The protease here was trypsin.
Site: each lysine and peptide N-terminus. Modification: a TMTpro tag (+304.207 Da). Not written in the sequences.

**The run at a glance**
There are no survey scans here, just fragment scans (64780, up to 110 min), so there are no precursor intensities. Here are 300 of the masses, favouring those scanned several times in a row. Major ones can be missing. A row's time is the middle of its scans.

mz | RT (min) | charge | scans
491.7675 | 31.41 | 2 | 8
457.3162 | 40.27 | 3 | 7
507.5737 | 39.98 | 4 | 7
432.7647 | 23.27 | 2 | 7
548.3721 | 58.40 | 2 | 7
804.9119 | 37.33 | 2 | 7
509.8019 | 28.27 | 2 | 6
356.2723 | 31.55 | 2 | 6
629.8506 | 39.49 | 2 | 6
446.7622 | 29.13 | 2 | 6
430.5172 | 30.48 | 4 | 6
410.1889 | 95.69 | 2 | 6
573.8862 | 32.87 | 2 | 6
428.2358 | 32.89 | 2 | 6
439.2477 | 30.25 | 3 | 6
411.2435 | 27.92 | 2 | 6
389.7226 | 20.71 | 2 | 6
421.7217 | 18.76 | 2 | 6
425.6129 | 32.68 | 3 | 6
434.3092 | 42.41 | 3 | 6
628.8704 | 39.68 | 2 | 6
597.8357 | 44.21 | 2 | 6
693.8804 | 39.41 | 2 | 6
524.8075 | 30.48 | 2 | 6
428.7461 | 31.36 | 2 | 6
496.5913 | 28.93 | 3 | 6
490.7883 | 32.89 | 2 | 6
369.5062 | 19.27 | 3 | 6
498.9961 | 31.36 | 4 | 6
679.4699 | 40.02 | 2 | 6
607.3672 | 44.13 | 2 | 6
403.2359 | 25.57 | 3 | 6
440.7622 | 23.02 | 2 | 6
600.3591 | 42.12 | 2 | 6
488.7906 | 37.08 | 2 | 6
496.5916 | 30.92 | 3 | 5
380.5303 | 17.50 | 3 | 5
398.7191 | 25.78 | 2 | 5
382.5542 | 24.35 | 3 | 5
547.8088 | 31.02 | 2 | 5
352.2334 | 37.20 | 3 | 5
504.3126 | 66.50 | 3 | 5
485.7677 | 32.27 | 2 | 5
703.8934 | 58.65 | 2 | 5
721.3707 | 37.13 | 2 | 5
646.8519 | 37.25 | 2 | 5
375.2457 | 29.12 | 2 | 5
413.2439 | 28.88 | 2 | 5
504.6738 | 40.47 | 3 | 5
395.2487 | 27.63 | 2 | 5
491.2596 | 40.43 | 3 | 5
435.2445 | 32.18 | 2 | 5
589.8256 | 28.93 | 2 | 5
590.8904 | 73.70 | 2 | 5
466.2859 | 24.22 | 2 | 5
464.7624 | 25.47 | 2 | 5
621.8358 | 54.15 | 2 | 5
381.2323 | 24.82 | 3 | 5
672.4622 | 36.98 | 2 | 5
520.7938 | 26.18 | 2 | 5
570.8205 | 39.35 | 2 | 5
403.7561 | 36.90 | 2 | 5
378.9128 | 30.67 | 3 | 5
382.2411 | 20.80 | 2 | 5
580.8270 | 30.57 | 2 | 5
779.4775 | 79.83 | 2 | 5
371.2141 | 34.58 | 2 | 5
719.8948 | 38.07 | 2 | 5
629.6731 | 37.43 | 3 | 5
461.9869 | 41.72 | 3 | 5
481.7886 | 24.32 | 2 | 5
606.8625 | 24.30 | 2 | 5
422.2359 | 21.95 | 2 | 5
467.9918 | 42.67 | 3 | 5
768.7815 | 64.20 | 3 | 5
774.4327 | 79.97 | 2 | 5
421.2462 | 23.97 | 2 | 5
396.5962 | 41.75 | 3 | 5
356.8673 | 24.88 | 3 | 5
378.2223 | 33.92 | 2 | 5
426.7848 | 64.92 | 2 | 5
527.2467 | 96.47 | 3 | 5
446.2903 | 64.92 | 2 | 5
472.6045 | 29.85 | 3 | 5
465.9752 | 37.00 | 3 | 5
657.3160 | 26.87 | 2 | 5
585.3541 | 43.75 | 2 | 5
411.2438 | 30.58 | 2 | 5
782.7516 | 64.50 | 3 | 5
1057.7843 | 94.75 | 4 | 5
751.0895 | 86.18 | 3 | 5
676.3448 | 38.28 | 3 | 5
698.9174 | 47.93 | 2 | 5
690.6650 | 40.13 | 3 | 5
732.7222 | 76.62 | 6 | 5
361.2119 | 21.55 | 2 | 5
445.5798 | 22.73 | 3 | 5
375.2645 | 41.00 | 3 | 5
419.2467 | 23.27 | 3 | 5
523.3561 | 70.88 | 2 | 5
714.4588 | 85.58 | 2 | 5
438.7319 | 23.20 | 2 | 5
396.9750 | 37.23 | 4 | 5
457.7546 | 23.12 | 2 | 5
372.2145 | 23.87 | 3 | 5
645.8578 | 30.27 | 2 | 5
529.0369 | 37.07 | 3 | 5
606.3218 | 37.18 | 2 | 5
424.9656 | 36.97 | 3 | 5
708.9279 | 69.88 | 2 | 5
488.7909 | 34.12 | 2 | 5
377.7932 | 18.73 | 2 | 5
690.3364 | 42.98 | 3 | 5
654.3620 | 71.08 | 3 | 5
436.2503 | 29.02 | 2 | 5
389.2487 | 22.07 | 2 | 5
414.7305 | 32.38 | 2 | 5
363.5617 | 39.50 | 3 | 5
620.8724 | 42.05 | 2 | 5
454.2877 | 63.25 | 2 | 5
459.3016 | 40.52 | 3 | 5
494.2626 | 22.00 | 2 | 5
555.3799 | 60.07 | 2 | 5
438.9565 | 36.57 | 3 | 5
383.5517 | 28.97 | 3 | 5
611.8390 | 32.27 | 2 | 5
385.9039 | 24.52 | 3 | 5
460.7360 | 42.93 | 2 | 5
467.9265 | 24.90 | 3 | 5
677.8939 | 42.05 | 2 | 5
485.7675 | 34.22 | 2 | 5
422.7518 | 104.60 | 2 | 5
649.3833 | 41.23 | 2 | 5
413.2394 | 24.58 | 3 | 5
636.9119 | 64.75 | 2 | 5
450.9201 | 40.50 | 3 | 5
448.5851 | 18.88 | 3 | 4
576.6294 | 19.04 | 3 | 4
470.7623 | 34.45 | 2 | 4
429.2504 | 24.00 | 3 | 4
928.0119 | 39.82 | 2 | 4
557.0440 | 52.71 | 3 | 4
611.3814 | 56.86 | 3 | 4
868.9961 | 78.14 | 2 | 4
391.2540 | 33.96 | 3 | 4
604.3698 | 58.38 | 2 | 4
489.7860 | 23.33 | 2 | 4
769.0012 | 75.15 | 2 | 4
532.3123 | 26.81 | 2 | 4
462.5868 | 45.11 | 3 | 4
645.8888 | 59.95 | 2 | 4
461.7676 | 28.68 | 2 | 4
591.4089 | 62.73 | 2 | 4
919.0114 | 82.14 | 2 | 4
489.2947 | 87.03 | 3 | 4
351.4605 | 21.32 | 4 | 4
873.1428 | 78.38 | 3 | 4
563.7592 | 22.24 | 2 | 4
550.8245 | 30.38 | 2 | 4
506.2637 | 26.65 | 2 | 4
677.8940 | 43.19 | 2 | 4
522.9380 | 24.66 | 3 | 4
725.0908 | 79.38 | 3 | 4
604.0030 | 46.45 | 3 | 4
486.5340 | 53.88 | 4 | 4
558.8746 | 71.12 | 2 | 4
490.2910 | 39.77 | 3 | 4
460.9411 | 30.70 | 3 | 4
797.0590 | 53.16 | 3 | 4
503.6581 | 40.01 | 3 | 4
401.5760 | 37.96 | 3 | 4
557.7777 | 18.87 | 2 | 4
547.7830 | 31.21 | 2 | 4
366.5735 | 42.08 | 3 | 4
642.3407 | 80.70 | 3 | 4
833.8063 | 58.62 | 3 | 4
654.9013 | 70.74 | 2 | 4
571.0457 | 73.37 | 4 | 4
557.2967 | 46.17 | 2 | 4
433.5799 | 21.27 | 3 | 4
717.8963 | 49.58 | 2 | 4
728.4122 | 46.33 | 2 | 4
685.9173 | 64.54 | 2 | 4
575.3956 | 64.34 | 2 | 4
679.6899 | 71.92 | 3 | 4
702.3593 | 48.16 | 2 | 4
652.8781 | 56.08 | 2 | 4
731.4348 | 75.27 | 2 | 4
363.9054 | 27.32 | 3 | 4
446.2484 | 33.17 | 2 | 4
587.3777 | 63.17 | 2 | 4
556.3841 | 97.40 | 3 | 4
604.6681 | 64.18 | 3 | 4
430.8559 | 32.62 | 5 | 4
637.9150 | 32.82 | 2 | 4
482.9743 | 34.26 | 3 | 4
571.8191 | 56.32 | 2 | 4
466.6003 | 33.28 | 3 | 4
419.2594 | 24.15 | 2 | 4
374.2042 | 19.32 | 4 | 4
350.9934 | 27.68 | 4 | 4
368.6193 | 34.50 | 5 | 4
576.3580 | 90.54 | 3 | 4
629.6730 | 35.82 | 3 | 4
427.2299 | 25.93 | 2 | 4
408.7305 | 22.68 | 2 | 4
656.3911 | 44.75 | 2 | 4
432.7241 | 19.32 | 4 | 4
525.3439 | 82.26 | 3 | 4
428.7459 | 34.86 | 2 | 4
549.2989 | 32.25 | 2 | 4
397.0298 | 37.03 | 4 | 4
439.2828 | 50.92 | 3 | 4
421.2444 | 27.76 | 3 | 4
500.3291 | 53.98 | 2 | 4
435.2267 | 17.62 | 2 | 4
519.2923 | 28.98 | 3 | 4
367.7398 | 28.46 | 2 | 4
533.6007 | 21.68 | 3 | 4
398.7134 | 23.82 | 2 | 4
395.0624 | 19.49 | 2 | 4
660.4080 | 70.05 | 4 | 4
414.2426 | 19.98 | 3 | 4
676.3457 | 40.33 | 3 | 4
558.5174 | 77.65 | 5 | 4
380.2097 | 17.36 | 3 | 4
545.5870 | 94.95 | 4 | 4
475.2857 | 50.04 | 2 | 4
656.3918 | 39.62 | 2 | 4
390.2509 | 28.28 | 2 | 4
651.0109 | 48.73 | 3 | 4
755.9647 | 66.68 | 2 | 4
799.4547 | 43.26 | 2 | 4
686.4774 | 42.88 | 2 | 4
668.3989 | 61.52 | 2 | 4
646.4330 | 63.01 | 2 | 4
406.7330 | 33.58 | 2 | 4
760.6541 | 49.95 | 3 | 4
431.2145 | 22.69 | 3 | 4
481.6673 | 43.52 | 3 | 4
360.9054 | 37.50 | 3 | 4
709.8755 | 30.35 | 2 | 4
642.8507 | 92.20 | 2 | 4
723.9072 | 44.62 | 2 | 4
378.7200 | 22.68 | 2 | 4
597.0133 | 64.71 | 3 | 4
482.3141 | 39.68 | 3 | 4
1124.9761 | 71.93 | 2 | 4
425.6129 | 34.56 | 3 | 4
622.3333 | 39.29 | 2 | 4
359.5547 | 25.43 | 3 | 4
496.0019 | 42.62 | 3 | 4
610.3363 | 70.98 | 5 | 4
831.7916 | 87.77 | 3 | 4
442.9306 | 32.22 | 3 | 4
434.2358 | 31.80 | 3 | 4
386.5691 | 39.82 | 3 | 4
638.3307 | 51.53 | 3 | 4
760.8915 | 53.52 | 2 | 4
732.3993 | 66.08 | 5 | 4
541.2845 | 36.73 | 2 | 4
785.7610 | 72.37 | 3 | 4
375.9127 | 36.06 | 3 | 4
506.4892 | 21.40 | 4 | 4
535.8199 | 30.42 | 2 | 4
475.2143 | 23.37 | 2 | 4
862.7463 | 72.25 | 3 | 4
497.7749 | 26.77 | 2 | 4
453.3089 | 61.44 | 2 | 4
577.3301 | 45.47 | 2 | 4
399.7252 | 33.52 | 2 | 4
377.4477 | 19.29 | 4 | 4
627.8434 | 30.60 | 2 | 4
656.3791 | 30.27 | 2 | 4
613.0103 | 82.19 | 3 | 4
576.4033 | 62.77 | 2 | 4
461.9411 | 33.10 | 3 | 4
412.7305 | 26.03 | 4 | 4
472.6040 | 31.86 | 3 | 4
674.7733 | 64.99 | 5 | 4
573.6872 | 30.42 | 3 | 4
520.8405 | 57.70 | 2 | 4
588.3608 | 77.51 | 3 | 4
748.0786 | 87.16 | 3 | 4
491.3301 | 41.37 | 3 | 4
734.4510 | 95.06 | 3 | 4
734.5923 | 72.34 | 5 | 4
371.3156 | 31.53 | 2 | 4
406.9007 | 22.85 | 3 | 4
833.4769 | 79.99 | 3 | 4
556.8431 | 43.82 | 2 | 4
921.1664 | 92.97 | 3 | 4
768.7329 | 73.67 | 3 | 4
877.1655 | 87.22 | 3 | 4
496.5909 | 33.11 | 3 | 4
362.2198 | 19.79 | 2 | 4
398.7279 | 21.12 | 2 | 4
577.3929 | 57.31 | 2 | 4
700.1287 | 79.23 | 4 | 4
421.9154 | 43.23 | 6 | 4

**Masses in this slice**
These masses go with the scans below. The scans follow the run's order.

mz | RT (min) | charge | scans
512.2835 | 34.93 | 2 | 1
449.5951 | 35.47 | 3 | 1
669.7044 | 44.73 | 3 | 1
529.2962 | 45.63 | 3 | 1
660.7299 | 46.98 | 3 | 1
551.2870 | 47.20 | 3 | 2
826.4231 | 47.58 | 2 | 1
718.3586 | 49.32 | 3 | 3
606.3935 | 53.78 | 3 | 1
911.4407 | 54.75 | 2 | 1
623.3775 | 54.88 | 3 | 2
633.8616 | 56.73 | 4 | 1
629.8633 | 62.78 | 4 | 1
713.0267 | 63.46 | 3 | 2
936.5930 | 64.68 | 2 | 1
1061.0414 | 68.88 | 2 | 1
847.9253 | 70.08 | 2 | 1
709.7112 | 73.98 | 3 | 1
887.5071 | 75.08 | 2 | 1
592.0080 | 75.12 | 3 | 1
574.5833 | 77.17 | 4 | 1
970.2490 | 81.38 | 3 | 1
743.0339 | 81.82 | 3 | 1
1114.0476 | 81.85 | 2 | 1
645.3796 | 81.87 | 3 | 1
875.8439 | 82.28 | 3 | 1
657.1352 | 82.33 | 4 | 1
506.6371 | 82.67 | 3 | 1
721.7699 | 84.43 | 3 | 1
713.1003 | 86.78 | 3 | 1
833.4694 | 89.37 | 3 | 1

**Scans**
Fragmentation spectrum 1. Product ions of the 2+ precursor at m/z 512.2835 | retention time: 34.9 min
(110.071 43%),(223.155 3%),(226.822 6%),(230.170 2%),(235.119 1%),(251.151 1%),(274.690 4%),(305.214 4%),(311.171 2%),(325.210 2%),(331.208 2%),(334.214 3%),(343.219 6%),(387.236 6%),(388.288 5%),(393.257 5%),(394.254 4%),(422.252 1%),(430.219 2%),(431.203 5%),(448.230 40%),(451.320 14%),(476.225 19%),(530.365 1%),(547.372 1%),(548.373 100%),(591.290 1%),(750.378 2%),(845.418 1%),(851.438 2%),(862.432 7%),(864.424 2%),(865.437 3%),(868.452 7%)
Fragment matches: 305.214 is intact tag, 331.208 is y3, 750.378 is b5
Candidates:
  MAGEGVR: outside chance, 35%
  anything else: favoured, 65%

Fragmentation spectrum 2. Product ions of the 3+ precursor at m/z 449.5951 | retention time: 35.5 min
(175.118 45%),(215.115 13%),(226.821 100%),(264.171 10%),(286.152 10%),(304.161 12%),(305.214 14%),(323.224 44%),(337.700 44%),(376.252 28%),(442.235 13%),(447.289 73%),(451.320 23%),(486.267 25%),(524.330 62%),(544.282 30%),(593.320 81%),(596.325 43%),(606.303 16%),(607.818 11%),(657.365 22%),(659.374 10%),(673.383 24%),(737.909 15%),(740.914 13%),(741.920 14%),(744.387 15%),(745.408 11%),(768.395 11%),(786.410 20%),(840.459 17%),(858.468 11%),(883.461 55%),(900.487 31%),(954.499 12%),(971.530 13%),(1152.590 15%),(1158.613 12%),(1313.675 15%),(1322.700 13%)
Fragment matches: 175.118 is y1, 286.152 is y2-H2O, 304.161 is y2, 305.214 is intact tag, 337.700 is y5++, 376.252 is b1, 442.235 is y7-NH3++, 447.289 is b2, 486.267 is y8++, 544.282 is y4-NH3, 657.365 is y5-NH3, 673.383 is b4, 786.410 is y6-NH3, 883.461 is y7-NH3, 900.487 is y7, 954.499 is y8-NH3, 971.530 is y8
Candidates:
  AAPEITRER: secure, 99%

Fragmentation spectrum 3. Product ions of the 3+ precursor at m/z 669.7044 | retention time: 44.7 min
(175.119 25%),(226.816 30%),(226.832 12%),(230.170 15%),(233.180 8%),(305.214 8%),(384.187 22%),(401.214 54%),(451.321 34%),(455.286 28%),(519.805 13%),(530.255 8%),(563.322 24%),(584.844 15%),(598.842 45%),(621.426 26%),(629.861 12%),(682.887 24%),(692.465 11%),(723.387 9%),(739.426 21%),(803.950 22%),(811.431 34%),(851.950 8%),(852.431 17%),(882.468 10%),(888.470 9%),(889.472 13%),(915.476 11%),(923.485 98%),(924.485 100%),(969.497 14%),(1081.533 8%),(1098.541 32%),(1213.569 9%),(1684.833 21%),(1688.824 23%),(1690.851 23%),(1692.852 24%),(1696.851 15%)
Fragment matches: 175.119 is y1, 305.214 is intact tag, 384.187 is y3-NH3, 401.214 is y3, 455.286 is b3++, 519.805 is b4++, 530.255 is y4, 563.322 is b5++, 598.842 is b6++, 682.887 is b8++, 739.426 is b9++, 803.950 is b10++, 811.431 is y7, 882.468 is y8, 969.497 is y9, 1098.541 is y10, 1213.569 is y11
Candidates:
  GKDESAPALEPER: secure, 99%

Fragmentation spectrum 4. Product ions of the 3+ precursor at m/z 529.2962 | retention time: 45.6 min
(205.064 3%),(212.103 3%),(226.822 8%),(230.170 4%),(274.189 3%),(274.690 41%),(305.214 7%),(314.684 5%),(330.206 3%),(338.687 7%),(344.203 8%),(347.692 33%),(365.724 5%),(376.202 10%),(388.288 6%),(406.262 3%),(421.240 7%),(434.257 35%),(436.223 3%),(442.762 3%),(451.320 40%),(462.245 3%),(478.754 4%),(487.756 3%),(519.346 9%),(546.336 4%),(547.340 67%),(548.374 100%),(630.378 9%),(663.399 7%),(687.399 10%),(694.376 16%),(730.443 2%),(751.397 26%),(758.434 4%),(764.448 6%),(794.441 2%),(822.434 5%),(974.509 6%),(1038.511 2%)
Fragment matches: 205.064 is M[Oxidation]G internal, 274.690 is y2++, 305.214 is intact tag, 406.262 is a1, 434.257 is b1, 451.320 is y1, 519.346 is a2, 547.340 is b2, 548.374 is y2, 630.378 is b3-CH4SO, 663.399 is y3, 687.399 is b4-CH4SO, 694.376 is b3, 751.397 is b4, 758.434 is b5-CH4SO, 764.448 is y4, 794.441 is a5, 822.434 is b5, 974.509 is b7-CH4SO, 1038.511 is b7
Candidates:
  EIM[Oxidation]GATDPK: secure, 99%

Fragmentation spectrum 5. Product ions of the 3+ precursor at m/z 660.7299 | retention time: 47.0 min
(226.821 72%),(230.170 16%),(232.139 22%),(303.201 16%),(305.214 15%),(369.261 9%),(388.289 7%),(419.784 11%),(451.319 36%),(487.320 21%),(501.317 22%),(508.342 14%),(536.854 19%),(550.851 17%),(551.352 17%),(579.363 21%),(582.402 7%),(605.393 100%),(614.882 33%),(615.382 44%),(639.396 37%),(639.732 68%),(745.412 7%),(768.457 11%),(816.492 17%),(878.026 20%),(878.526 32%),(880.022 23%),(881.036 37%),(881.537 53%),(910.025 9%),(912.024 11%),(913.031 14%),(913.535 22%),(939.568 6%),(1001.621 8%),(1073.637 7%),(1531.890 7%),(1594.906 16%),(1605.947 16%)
Fragment matches: 303.201 is y3++, 305.214 is intact tag, 369.261 is b1++, 419.784 is b2++, 451.319 is y1, 501.317 is b3++, 508.342 is y2, 550.851 is b4++, 551.352 is b4++ isotope, 579.363 is b5++, 605.393 is y3, 614.882 is b6++, 615.382 is b6++ isotope, 639.396 is precursor-CH4SO+++, 639.732 is precursor-CH4SO+++ isotope, 816.492 is y6-CH4SO, 1001.621 is b3
Candidates:
  KTYVGAM[Oxidation]PGK: secure, 99%

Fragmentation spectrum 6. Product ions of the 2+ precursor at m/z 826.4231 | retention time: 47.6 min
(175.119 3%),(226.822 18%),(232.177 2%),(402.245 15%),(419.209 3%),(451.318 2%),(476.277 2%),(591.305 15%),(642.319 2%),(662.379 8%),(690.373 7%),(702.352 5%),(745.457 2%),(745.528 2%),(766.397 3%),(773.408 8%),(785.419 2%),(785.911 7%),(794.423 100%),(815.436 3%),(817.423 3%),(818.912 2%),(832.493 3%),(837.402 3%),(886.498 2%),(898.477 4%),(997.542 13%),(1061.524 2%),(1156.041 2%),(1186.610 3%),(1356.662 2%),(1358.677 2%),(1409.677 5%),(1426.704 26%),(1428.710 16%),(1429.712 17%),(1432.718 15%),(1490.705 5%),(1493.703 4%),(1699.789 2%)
Fragment matches: 175.119 is y1, 402.245 is y3, 476.277 is b2, 591.305 is b3, 662.379 is a4, 690.373 is b4, 702.352 is y6, 773.408 is b5-CH4SO, 794.423 is precursor-CH4SO++, 815.436 is y7, 817.423 is precursor-H2O++, 837.402 is b5, 886.498 is b6-CH4SO, 898.477 is y8-CH4SO, 997.542 is y9-CH4SO
Candidates:
  GNDVM[Oxidation]IANDNLR: secure, 99%

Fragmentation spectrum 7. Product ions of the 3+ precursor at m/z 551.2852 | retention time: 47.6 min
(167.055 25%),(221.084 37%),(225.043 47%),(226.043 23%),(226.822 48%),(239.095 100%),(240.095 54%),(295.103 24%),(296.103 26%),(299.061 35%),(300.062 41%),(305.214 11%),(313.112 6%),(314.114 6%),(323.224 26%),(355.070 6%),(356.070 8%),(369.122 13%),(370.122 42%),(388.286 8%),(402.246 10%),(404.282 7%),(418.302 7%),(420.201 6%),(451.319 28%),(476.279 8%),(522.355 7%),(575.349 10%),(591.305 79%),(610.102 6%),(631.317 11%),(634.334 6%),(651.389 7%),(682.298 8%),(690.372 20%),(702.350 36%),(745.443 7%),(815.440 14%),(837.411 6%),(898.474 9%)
Same neutral mass as scan 6, at another charge and at about the same time. Shared peaks include that scan's b2, b3, b4, b5, y3, y6 and y7.
Fragment matches: 305.214 is intact tag, 402.246 is y3, 476.279 is b2, 591.305 is b3, 631.317 is y5, 690.372 is b4, 702.350 is y6, 815.440 is y7, 837.411 is b5, 898.474 is y8-CH4SO
Candidates:
  GNDVM[Oxidation]IANDNLR: secure, 99%

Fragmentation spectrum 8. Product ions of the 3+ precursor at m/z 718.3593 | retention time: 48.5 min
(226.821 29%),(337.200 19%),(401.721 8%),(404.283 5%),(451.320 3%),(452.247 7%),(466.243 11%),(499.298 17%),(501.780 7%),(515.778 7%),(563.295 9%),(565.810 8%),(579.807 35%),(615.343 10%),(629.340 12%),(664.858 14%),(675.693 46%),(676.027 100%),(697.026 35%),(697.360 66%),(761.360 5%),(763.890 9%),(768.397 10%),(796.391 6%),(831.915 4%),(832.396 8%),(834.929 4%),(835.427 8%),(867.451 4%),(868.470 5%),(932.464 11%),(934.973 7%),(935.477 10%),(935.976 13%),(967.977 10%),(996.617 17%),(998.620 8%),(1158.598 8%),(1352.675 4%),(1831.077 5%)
Fragment matches: 337.200 is b3++, 401.721 is b4++, 466.243 is b5++, 499.298 is y5-CH4SO, 515.778 is b6++, 563.295 is y5, 579.807 is b7++, 629.340 is b8++, 664.858 is b9++, 697.026 is precursor-CH4SO+++, 697.360 is precursor-CH4SO+++ isotope, 761.360 is y7-CH4SO, 832.396 is y8-CH4SO, 1158.598 is b7
Candidates:
  RPDEEVQVAM[Oxidation]DAAVM[Oxidation]R: secure, 99%

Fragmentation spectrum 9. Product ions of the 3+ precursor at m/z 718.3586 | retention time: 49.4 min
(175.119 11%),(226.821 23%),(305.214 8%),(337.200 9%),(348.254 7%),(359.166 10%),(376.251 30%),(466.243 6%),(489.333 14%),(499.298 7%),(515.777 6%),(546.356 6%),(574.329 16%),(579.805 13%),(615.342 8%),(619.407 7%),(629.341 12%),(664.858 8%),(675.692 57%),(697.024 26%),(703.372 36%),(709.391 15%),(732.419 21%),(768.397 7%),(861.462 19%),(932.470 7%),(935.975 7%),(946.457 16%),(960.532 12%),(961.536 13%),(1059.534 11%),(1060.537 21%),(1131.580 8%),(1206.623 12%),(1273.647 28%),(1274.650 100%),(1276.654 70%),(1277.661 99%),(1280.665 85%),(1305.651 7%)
The same precursor as scan 8. The peaks in common include that scan's b3++, b5++, b6++, b7++, b8++ and b9++.
Fragment matches: 175.119 is y1, 305.214 is intact tag, 337.200 is b3++, 466.243 is b5++, 499.298 is y5-CH4SO, 515.777 is b6++, 579.805 is b7++, 629.341 is b8++, 664.858 is b9++, 697.024 is precursor-CH4SO+++
Candidates:
  RPDEEVQVAM[Oxidation]DAAVM[Oxidation]R: probable, 90%
Apparently also in the isolation window: ALGADEVVNSR, charge 2, m/z 717.90; its peaks: 489.333 is b2, 546.356 is b3, 574.329 is y5, 703.372 is y6, 732.419 is b5, 861.462 is b6, 946.457 is y9, 960.532 is b7, 1059.534 is y10

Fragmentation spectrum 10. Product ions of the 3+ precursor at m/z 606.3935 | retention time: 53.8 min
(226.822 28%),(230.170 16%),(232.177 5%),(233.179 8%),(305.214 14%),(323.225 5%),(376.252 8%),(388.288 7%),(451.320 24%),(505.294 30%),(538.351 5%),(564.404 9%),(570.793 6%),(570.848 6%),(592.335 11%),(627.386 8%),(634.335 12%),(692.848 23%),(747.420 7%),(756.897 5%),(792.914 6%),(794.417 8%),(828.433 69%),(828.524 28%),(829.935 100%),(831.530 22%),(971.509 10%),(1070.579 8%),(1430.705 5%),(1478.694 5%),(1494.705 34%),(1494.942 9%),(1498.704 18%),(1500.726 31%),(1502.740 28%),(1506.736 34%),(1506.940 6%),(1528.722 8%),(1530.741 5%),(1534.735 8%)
Fragment matches: 305.214 is intact tag, 451.320 is y1, 564.404 is y2, 570.848 is b5++, 627.386 is b6++
Candidates:
  KTNTSLLK: favoured, 65%
  anything else: outside chance, 35%

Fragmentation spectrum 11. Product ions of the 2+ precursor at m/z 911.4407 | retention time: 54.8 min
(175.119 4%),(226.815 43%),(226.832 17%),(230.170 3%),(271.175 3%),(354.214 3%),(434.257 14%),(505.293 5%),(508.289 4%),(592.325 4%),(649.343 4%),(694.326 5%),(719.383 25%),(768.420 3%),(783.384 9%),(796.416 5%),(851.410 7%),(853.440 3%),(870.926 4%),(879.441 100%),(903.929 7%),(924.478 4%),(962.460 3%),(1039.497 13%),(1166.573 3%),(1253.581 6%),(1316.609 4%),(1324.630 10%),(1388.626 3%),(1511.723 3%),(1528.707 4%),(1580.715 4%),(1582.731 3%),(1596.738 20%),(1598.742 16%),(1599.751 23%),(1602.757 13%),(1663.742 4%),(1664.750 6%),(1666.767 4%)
Fragment matches: 175.119 is y1, 271.175 is y2-NH3, 434.257 is b1, 505.293 is b2, 592.325 is b3, 649.343 is b4, 719.383 is y6-CH4SO, 768.420 is a5, 783.384 is y6, 796.416 is b5, 853.440 is b6, 879.441 is precursor-CH4SO++, 924.478 is b7, 1039.497 is b8, 1316.609 is b10, 1324.630 is y13-CH4SO, 1388.626 is y13
Candidates:
  EASGFGADYNAM[Oxidation]IR: secure, 99%

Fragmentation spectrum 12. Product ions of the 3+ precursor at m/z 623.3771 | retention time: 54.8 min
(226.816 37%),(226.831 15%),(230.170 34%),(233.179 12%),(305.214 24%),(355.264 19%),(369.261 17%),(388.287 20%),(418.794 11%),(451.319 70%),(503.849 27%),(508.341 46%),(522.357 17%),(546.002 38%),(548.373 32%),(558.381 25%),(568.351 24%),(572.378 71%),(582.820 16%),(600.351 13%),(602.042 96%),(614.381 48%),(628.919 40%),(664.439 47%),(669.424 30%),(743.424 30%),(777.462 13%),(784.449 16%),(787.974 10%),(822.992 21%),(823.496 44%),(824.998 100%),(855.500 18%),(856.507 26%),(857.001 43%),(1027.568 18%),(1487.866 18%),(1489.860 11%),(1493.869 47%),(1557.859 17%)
Fragment matches: 305.214 is intact tag, 369.261 is b1++, 451.319 is y1, 522.357 is y2, 600.351 is b5++, 602.042 is precursor-CH4SO+++, 669.424 is y3, 784.449 is y4
Candidates:
  KM[Oxidation]TVDFAK: probable, 90%

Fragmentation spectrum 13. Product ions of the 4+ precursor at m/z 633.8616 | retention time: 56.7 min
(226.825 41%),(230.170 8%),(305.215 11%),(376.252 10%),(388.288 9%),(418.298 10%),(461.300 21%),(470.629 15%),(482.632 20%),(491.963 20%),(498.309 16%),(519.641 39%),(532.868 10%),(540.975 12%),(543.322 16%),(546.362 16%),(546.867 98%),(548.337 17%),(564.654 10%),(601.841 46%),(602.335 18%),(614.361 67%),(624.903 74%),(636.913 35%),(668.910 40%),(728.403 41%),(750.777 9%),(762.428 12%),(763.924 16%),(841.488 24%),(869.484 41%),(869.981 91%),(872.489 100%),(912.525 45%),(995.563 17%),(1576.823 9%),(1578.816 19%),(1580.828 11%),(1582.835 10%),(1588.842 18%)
Fragment matches: 305.215 is intact tag, 418.298 is b1, 491.963 is b7+++, 540.975 is b8+++, 546.867 is b4++, 564.654 is b9+++, 614.361 is y6, 668.910 is b6++, 728.403 is y7, 841.488 is y8, 912.525 is y9, 995.563 is y10-CH4SO
Candidates:
  LIEKPM[Oxidation]HM[Oxidation]ALNPSVGVR: secure, 99%

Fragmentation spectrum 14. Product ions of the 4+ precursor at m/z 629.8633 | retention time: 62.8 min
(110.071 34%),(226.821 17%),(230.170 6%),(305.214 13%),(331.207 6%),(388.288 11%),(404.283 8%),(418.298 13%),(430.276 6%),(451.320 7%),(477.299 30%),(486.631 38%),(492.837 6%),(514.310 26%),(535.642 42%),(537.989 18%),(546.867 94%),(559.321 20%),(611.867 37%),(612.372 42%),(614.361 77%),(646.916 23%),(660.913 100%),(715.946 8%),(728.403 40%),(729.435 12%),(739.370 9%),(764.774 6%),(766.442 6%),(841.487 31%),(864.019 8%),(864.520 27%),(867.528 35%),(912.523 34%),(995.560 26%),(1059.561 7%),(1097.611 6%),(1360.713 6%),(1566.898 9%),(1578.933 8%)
Compared with scan 13, this peptide measures about 15.99 Da lighter. The peaks in common include that scan's b1, b4++, y6, y7, y8 and y9. Shifted by that mass, divided by the ion's charge: scan 13's b6++ to 660.913, b7+++ to 486.631, b8+++ to 535.642, b9+++ to 559.321.
Fragment matches: 110.071 is imm H, 305.214 is intact tag, 331.207 is y3, 418.298 is b1, 430.276 is y4, 486.631 is b7+++, 535.642 is b8+++, 546.867 is b4++, 559.321 is b9+++, 614.361 is y6, 660.913 is b6++, 728.403 is y7, 729.435 is b7++, 841.487 is y8, 912.523 is y9, 995.560 is y10-CH4SO, 1059.561 is y10, 1360.713 is y13-CH4SO
Candidates:
  LIEKPMHM[Oxidation]ALNPSVGVR: secure, 99%

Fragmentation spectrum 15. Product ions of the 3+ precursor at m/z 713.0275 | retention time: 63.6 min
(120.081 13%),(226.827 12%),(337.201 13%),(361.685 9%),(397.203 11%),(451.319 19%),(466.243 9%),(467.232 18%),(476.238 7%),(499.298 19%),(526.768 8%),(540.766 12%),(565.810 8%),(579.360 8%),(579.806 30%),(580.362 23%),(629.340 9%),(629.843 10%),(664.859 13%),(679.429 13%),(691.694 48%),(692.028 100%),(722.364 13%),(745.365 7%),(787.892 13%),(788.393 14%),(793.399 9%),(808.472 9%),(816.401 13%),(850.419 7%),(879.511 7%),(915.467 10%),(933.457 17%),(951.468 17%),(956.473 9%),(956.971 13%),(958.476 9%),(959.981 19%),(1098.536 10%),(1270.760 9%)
Compared with scan 9, the neutral mass is about 15.99 Da lighter. Shared peaks include scan 9's b3++, b5++, b7++, b8++ and b9++.
Fragment matches: 337.201 is b3++, 466.243 is b5++, 499.298 is y5-CH4SO, 579.806 is b7++, 629.340 is b8++, 629.843 is b8++ isotope, 664.859 is b9++, 691.694 is precursor-CH4SO+++, 692.028 is precursor-CH4SO+++ isotope, 745.365 is y7-CH4SO, 787.892 is b11++, 788.393 is b11++ isotope, 816.401 is y8-CH4SO, 850.419 is b13-NH3++, 915.467 is y9-CH4SO
Candidates:
  RPDEEVQVAMDAAVM[Oxidation]R: probable, 85%
  anything else: outside chance, 15%

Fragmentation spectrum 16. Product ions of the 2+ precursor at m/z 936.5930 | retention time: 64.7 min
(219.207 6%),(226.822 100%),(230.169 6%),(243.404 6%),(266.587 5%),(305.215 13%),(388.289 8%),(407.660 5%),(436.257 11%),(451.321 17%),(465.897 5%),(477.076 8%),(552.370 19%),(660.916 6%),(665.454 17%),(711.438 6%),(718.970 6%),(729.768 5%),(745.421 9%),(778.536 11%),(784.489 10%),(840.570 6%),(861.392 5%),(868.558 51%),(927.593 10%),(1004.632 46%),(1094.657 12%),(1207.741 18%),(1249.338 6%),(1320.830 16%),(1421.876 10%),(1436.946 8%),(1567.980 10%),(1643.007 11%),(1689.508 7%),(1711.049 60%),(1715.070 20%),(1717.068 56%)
Fragment matches: 305.215 is intact tag, 436.257 is b1, 451.321 is y1, 552.370 is y2, 660.916 is b6++, 665.454 is y3, 711.438 is b7++, 718.970 is y7++, 778.536 is y4, 840.570 is a2, 868.558 is b2, 927.593 is precursor-H2O++, 1004.632 is y6, 1094.657 is b4, 1207.741 is b5, 1320.830 is b6, 1421.876 is b7, 1436.946 is y7
Candidates:
  MKPEILTK: secure, 99%

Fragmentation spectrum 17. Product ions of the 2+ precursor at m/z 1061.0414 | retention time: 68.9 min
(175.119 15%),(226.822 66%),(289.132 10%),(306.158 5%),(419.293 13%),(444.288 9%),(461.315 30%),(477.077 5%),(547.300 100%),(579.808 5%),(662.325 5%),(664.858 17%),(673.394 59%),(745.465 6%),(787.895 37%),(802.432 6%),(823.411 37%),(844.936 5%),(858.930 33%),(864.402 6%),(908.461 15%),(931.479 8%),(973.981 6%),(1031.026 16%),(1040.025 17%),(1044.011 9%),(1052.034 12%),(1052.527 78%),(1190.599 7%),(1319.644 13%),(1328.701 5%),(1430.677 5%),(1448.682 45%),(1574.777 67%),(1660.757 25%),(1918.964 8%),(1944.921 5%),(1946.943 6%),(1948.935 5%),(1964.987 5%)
Fragment matches: 175.119 is y1, 289.132 is y2-NH3, 306.158 is y2, 461.315 is b1, 547.300 is y5, 662.325 is y6, 664.858 is b9++, 673.394 is b3, 787.895 is b11++, 802.432 is b4, 823.411 is b12++, 858.930 is b13++, 864.402 is y8, 908.461 is b14++, 931.479 is b5, 973.981 is b15++, 1052.034 is precursor-H2O++, 1052.527 is precursor-NH3++, 1190.599 is y11, 1319.644 is y12, 1328.701 is b9, 1430.677 is y13-H2O, 1448.682 is y13, 1574.777 is b11, 1660.757 is y15, 1918.964 is a15, 1946.943 is b15
Candidates:
  RPDEEVQVAMDAAVMR: secure, 99%

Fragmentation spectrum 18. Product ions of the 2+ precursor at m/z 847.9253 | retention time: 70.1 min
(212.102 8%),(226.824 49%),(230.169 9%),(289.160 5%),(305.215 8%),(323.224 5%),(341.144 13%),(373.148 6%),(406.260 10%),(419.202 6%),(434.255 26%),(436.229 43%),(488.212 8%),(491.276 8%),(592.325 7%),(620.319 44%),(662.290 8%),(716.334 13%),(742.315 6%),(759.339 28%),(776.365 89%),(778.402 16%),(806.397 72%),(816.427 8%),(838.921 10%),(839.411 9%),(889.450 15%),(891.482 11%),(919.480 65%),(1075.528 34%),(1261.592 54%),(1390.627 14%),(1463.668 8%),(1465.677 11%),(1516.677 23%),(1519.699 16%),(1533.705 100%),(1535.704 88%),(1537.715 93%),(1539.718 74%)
Fragment matches: 212.102 is PN internal, 289.160 is y3, 305.215 is intact tag, 341.144 is PNE internal, 373.148 is GEW internal, 406.260 is a1, 419.202 is y4-NH3, 434.255 is b1, 436.229 is y4, 488.212 is PNEF internal, 491.276 is b2, 592.325 is a3, 620.319 is b3, 662.290 is y6-NH3, 759.339 is y7-NH3, 776.365 is y7, 778.402 is a4, 806.397 is b4, 838.921 is precursor-H2O++, 839.411 is precursor-NH3++, 889.450 is y8, 891.482 is a5, 919.480 is b5, 1075.528 is y9, 1261.592 is y11
Candidates:
  EGEWIPNEFGGR: secure, 99%

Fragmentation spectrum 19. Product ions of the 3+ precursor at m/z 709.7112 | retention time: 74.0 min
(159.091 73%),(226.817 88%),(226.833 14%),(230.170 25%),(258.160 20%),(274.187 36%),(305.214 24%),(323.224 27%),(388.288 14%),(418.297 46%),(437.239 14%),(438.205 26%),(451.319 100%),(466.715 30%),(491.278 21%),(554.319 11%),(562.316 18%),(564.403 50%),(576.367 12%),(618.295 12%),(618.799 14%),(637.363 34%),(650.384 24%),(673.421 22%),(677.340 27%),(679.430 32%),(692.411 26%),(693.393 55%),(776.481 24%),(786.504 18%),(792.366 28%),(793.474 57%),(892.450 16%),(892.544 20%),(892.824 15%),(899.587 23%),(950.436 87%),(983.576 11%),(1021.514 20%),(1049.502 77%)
Fragment matches: 159.091 is imm W, 305.214 is intact tag, 451.319 is y1, 491.278 is b2, 562.316 is b3, 564.403 is y2, 677.340 is b4, 679.430 is y3, 792.366 is b5, 793.474 is y4, 892.544 is y5, 950.436 is b7, 1021.514 is a8, 1049.502 is b8
Candidates:
  ADADDTGVWVNDLK: secure, 99%

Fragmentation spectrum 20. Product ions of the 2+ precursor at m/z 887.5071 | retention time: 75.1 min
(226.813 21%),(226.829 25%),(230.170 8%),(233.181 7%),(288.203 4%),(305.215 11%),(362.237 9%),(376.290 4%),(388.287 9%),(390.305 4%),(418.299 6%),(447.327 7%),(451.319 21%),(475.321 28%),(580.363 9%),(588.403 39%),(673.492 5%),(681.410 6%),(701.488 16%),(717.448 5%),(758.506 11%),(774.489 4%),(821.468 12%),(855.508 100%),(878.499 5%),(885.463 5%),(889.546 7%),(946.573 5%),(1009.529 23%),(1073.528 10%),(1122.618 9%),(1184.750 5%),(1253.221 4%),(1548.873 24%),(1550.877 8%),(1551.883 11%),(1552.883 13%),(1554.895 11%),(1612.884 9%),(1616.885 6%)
Fragment matches: 305.215 is intact tag, 362.237 is b1, 447.327 is a2, 451.319 is y1, 475.321 is b2, 580.363 is y2, 588.403 is b3, 673.492 is a4, 681.410 is y3, 701.488 is b4, 758.506 is b5, 821.468 is y5-CH4SO, 855.508 is precursor-CH4SO++, 878.499 is precursor-H2O++, 885.463 is y5, 889.546 is b6, 946.573 is b7, 1009.529 is y7-CH4SO, 1073.528 is y7, 1122.618 is y8-CH4SO
Candidates:
  GLLIGMGM[Oxidation]TEK: secure, 99%

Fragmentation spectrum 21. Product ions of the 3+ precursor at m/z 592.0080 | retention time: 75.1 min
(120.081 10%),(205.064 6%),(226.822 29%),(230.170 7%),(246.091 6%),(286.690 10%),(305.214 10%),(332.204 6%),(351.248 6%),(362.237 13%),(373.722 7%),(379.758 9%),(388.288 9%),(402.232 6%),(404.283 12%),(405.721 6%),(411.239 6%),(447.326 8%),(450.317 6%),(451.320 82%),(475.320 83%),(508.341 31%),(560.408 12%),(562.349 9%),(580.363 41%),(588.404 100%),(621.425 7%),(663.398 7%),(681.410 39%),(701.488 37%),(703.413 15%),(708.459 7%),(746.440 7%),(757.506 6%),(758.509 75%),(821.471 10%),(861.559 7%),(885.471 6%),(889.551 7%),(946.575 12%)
Same neutral mass as scan 20, at another charge and at about the same time. Shared peaks include scan 20's b4, b5, b6, b7, y1, y2, y3 and y5.
Fragment matches: 205.064 is GM[Oxidation] internal, 246.091 is GMG internal, 305.214 is intact tag, 332.204 is y3-H2O++, 362.237 is b1, 405.721 is y4-H2O++, 447.326 is a2, 451.320 is y1, 475.320 is b2, 560.408 is a3, 562.349 is y2-H2O, 580.363 is y2, 588.404 is b3, 663.398 is y3-H2O, 681.410 is y3, 701.488 is b4, 758.509 is b5, 821.471 is y5-CH4SO, 861.559 is a6, 885.471 is y5, 889.551 is b6, 946.575 is b7
Candidates:
  GLLIGMGM[Oxidation]TEK: secure, 99%

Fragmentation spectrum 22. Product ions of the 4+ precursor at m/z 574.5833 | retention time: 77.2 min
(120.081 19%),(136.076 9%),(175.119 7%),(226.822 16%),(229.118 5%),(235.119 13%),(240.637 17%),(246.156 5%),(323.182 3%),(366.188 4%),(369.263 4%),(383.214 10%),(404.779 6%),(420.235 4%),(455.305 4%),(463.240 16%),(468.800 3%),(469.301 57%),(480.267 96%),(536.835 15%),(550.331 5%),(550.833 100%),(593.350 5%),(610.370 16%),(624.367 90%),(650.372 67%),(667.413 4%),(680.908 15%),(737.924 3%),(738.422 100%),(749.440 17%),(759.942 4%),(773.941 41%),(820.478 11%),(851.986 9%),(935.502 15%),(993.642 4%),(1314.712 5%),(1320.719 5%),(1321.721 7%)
Fragment matches: 120.081 is imm F, 136.076 is imm Y, 175.119 is y1, 229.118 is LD internal, 235.119 is PH internal, 240.637 is y4++, 246.156 is y2, 366.188 is y3-NH3, 369.263 is b1++, 383.214 is y3, 404.779 is b2++, 463.240 is y4-NH3, 469.301 is b3++, 480.267 is y4, 550.833 is b4++, 593.350 is y5, 624.367 is b5++, 650.372 is y6, 680.908 is b6++, 738.422 is b7++, 749.440 is y7, 773.941 is b8++, 820.478 is y8, 851.986 is b10++, 935.502 is y9
Candidates:
  KAEYFLDAVGIPHAR: secure, 99%

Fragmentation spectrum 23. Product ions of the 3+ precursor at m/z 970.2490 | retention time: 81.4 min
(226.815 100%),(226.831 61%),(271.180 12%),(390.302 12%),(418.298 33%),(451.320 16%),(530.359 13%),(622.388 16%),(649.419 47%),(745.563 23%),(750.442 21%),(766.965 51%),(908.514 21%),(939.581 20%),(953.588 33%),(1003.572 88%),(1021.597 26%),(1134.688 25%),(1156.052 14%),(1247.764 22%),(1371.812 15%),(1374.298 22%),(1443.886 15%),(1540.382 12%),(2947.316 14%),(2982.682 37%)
Fragment matches: 390.302 is a1, 418.298 is b1, 451.320 is y1, 530.359 is PK internal, 622.388 is b3, 649.419 is y3, 750.442 is b4, 766.965 is y8++, 908.514 is b6, 953.588 is b12++, 1003.572 is y6, 1021.597 is b7, 1134.688 is b8, 1247.764 is b9
Candidates:
  IGFQGTLLIEPKPQEPTK: secure, 99%

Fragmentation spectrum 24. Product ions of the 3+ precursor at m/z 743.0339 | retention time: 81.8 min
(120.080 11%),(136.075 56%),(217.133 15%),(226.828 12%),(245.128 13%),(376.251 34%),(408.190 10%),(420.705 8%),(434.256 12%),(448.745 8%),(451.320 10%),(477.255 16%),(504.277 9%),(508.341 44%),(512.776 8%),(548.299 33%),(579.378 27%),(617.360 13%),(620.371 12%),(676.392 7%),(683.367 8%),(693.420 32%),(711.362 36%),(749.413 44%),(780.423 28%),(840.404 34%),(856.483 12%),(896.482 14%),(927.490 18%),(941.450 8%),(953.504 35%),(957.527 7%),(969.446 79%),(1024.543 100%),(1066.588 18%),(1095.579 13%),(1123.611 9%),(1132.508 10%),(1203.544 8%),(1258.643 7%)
Fragment matches: 120.080 is imm F, 136.075 is imm Y, 217.133 is PF-CO internal, 245.128 is PF internal, 408.190 is PFY internal, 434.256 is b1, 504.277 is y4, 512.776 is y8++, 548.299 is b2, 617.360 is y5, 683.367 is a3, 711.362 is b3, 780.423 is y6, 840.404 is b4, 927.490 is y7, 941.450 is a5, 969.446 is b5, 1024.543 is y8, 1095.579 is y9, 1132.508 is b6, 1203.544 is b7, 1258.643 is y10
Candidates:
  ENYEEYAPFYLETVR: secure, 99%
Apparently also in the isolation window: APFEFGLGM[Oxidation]TYNAGK, charge 3, m/z 743.06; its peaks: 451.320 is y1, 508.341 is y2, 579.378 is y3, 620.371 is b3, 693.420 is y4, 749.413 is b4, 856.483 is y5, 896.482 is b5, 953.504 is b6, 957.527 is y6, 1066.588 is b7, 1123.611 is b8

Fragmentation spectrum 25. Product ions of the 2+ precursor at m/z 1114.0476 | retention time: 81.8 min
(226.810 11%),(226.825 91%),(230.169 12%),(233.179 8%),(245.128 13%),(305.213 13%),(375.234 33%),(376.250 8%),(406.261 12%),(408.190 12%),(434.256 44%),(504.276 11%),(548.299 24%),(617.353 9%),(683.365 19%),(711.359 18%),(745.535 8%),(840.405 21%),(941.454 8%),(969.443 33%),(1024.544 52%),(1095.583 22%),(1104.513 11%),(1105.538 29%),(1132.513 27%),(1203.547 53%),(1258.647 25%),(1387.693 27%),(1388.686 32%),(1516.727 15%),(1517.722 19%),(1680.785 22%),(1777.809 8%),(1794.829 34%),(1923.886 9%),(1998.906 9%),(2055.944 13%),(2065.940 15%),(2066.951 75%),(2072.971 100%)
The same neutral mass as scan 24, in a different charge state and at about the same time. The peaks in common include scan 24's b4, b5, b6, b7, y4, y8, y9 and y10.
Fragment matches: 245.128 is PF internal, 305.213 is intact tag, 375.234 is y3, 406.261 is a1, 408.190 is PFY internal, 434.256 is b1, 504.276 is y4, 548.299 is b2, 683.365 is a3, 711.359 is b3, 840.405 is b4, 941.454 is a5, 969.443 is b5, 1024.544 is y8, 1095.583 is y9, 1104.513 is a6, 1105.538 is precursor-NH3++, 1132.513 is b6, 1203.547 is b7, 1258.647 is y10, 1387.693 is y11, 1388.686 is y11 isotope, 1516.727 is y12, 1517.722 is y12 isotope
Candidates:
  ENYEEYAPFYLETVR: secure, 99%

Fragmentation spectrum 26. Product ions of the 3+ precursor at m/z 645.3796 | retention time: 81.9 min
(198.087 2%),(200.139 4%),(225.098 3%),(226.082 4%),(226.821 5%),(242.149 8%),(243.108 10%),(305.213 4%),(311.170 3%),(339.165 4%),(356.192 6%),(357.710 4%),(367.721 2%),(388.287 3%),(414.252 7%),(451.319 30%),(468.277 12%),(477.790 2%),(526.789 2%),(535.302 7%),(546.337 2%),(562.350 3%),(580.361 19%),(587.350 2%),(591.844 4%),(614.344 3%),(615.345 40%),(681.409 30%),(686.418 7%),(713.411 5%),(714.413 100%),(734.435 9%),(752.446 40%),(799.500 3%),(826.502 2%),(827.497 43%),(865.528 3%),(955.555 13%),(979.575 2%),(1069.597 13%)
Fragment matches: 242.149 is IQ internal, 243.108 is QN internal, 305.213 is intact tag, 356.192 is IQN internal, 367.721 is y4-H2O++, 451.319 is y1, 468.277 is b1, 562.350 is y2-H2O, 580.361 is y2, 587.350 is a2, 615.345 is b2, 681.409 is y3, 686.418 is a3, 714.413 is b3, 734.435 is y4-H2O, 752.446 is y4, 799.500 is a4, 827.497 is b4, 865.528 is y5, 955.555 is b5, 979.575 is y6, 1069.597 is b6
Candidates:
  YFVIQNIATEK: secure, 99%

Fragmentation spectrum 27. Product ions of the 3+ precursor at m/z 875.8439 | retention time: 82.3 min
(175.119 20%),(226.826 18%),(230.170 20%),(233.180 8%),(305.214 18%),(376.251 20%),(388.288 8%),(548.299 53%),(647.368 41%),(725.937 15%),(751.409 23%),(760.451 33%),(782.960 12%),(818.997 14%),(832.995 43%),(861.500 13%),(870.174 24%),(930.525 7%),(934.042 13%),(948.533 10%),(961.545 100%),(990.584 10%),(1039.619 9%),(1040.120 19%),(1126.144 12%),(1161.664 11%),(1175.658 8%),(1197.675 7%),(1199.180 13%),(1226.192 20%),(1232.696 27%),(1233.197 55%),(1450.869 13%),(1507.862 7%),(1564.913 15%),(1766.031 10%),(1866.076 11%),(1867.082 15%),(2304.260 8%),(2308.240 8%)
Fragment matches: 175.119 is y1, 305.214 is intact tag, 376.251 is b1, 548.299 is b3, 647.368 is b4, 725.937 is y11++, 751.409 is y7, 760.451 is b5, 782.960 is y12++, 832.995 is b11++, 861.500 is b6, 870.174 is precursor-NH3+++, 930.525 is b7-H2O, 948.533 is b7, 961.545 is y9, 1039.619 is y17++, 1040.120 is y17++ isotope, 1175.658 is b9, 1450.869 is y11, 1564.913 is y12, 1866.076 is y15, 1867.082 is y15 isotope
Candidates:
  AGDVITSLNGKPISSFAALR: secure, 99%

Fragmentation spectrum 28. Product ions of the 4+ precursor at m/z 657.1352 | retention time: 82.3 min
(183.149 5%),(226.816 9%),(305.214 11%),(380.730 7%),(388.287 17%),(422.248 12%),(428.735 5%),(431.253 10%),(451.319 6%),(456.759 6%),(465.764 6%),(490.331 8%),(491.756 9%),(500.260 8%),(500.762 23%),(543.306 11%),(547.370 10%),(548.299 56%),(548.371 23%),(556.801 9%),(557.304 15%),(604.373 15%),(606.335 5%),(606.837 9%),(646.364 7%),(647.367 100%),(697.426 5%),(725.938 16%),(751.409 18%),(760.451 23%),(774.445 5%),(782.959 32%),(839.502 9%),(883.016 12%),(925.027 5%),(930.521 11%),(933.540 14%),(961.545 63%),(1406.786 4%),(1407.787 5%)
The same neutral mass as scan 27, at another charge and at about the same time. The peaks in common include that scan's b3, b4, b5, y7, y9, y11++ and y12++.
Fragment matches: 305.214 is intact tag, 490.331 is GK internal, 548.299 is b3, 604.373 is NGK internal, 646.364 is y6-H2O, 647.367 is b4, 697.426 is y10++, 725.938 is y11++, 751.409 is y7, 760.451 is b5, 774.445 is y12-NH3++, 782.959 is y12++, 839.502 is y13++, 883.016 is y14++, 925.027 is y15-NH3++, 930.521 is b7-H2O, 933.540 is y15++, 961.545 is y9
Candidates:
  AGDVITSLNGKPISSFAALR: secure, 99%

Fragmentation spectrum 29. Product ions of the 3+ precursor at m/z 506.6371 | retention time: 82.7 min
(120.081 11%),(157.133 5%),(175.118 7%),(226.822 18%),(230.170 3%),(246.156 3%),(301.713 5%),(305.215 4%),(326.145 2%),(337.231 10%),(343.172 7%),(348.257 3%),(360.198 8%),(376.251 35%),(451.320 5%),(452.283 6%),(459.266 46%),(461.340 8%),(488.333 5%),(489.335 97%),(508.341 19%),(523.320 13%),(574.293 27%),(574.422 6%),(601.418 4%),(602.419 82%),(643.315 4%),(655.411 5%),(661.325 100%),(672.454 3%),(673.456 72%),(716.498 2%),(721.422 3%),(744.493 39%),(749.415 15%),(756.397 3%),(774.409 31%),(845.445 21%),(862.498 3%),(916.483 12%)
Fragment matches: 175.118 is y1, 246.156 is y2, 305.215 is intact tag, 343.172 is y3-NH3, 348.257 is a1, 360.198 is y3, 376.251 is b1, 459.266 is y4, 461.340 is a2, 489.335 is b2, 574.293 is y5, 574.422 is a3, 602.419 is b3, 643.315 is y6-H2O, 661.325 is y6, 673.456 is b4, 716.498 is a5, 744.493 is b5, 756.397 is y7-H2O, 774.409 is y7, 845.445 is y8, 916.483 is y9
Candidates:
  ALIAALSDVNAR: secure, 99%

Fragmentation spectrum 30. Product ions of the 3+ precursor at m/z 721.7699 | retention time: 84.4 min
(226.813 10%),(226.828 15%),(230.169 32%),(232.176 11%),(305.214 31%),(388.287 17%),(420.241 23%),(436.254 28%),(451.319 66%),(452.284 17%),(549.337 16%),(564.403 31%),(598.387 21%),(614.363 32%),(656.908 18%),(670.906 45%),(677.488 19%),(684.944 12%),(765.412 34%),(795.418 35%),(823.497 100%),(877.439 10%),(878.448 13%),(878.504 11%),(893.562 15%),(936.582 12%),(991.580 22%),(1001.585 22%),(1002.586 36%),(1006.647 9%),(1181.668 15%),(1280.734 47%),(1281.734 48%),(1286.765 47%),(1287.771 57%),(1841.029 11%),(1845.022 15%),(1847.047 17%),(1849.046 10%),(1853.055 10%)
Fragment matches: 305.214 is intact tag, 420.241 is b1, 451.319 is y1, 598.387 is y2, 614.363 is b5++, 670.906 is b6++, 684.944 is y6++, 795.418 is b4, 823.497 is y4, 936.582 is y5
Candidates:
  DLFDKLPQFK: secure, 99%
Apparently also in the isolation window: MITDLLK, charge 2, m/z 721.45; its peaks: 549.337 is b2, 564.403 is y2, 677.488 is y3, 765.412 is b4, 893.562 is y5, 991.580 is b6, 1006.647 is y6

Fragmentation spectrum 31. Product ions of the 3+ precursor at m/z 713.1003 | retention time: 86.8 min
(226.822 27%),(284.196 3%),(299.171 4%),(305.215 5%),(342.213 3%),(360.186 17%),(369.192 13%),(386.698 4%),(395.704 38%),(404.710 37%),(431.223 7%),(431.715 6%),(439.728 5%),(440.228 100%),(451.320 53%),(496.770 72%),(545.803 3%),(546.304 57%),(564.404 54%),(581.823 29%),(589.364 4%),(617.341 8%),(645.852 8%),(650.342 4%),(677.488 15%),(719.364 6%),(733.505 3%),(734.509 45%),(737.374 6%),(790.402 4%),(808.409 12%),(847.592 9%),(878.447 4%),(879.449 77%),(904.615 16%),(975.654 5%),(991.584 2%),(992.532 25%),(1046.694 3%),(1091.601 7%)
Fragment matches: 284.196 is AIV internal, 299.171 is VAAG internal, 305.215 is intact tag, 451.320 is y1, 564.404 is y2, 650.342 is b4, 677.488 is y3, 719.364 is b5-H2O, 734.509 is y4, 737.374 is b5, 790.402 is b6-H2O, 808.409 is b6, 847.592 is y5, 879.449 is b7, 904.615 is y6, 975.654 is y7, 992.532 is b8, 1046.694 is y8, 1091.601 is b9
Candidates:
  GSSNSAAIVAAGLGILK: secure, 99%

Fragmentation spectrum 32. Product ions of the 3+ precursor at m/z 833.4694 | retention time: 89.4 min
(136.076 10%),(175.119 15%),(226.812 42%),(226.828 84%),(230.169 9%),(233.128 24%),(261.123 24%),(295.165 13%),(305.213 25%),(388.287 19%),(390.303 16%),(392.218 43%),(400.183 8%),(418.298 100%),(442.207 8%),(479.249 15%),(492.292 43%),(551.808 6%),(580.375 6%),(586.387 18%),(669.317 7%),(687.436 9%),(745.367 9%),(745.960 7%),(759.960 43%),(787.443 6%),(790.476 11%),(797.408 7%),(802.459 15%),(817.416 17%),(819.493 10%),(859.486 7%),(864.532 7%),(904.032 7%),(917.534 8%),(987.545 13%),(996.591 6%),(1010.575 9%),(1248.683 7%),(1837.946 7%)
Fragment matches: 136.076 is imm Y, 233.128 is PY-CO internal, 261.123 is PY internal, 295.165 is y2, 305.213 is intact tag, 390.303 is a1, 392.218 is y3, 400.183 is DGQV internal, 418.298 is b1, 442.207 is PAWS internal, 479.249 is y4, 580.375 is KF internal, 586.387 is b3, 687.436 is b4, 759.960 is b9++, 802.459 is b5, 859.486 is b6, 917.534 is b12++, 987.545 is b7, 1010.575 is b13++
Candidates:
  LPATDGQVKFPAWSPYL: secure, 99%

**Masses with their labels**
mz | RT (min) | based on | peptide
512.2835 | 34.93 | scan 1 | MAGEGVR (only a guess)
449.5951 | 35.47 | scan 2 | AAPEITRER
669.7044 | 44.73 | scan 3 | GKDESAPALEPER
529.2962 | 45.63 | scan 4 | EIM[Oxidation]GATDPK
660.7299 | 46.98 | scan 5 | KTYVGAM[Oxidation]PGK
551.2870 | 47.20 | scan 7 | GNDVM[Oxidation]IANDNLR
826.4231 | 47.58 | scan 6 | GNDVM[Oxidation]IANDNLR
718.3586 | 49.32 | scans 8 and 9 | RPDEEVQVAM[Oxidation]DAAVM[Oxidation]R
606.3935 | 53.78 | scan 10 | KTNTSLLK (uncertain)
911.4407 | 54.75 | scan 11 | EASGFGADYNAM[Oxidation]IR
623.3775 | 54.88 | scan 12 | KM[Oxidation]TVDFAK
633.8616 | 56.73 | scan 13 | LIEKPM[Oxidation]HM[Oxidation]ALNPSVGVR
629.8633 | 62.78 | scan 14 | LIEKPMHM[Oxidation]ALNPSVGVR
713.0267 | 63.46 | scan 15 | RPDEEVQVAMDAAVM[Oxidation]R
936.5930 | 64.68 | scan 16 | MKPEILTK
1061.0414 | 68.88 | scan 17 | RPDEEVQVAMDAAVMR
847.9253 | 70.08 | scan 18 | EGEWIPNEFGGR
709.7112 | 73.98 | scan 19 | ADADDTGVWVNDLK
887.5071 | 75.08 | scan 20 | GLLIGMGM[Oxidation]TEK
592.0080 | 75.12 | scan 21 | GLLIGMGM[Oxidation]TEK
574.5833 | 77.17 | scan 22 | KAEYFLDAVGIPHAR
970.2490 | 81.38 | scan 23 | IGFQGTLLIEPKPQEPTK
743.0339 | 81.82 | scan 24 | ENYEEYAPFYLETVR
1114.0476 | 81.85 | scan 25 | ENYEEYAPFYLETVR
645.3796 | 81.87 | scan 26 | YFVIQNIATEK
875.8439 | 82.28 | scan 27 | AGDVITSLNGKPISSFAALR
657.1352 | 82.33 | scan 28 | AGDVITSLNGKPISSFAALR
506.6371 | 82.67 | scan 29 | ALIAALSDVNAR
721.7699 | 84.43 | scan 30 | DLFDKLPQFK
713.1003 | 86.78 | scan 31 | GSSNSAAIVAAGLGILK
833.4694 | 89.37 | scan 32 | LPATDGQVKFPAWSPYL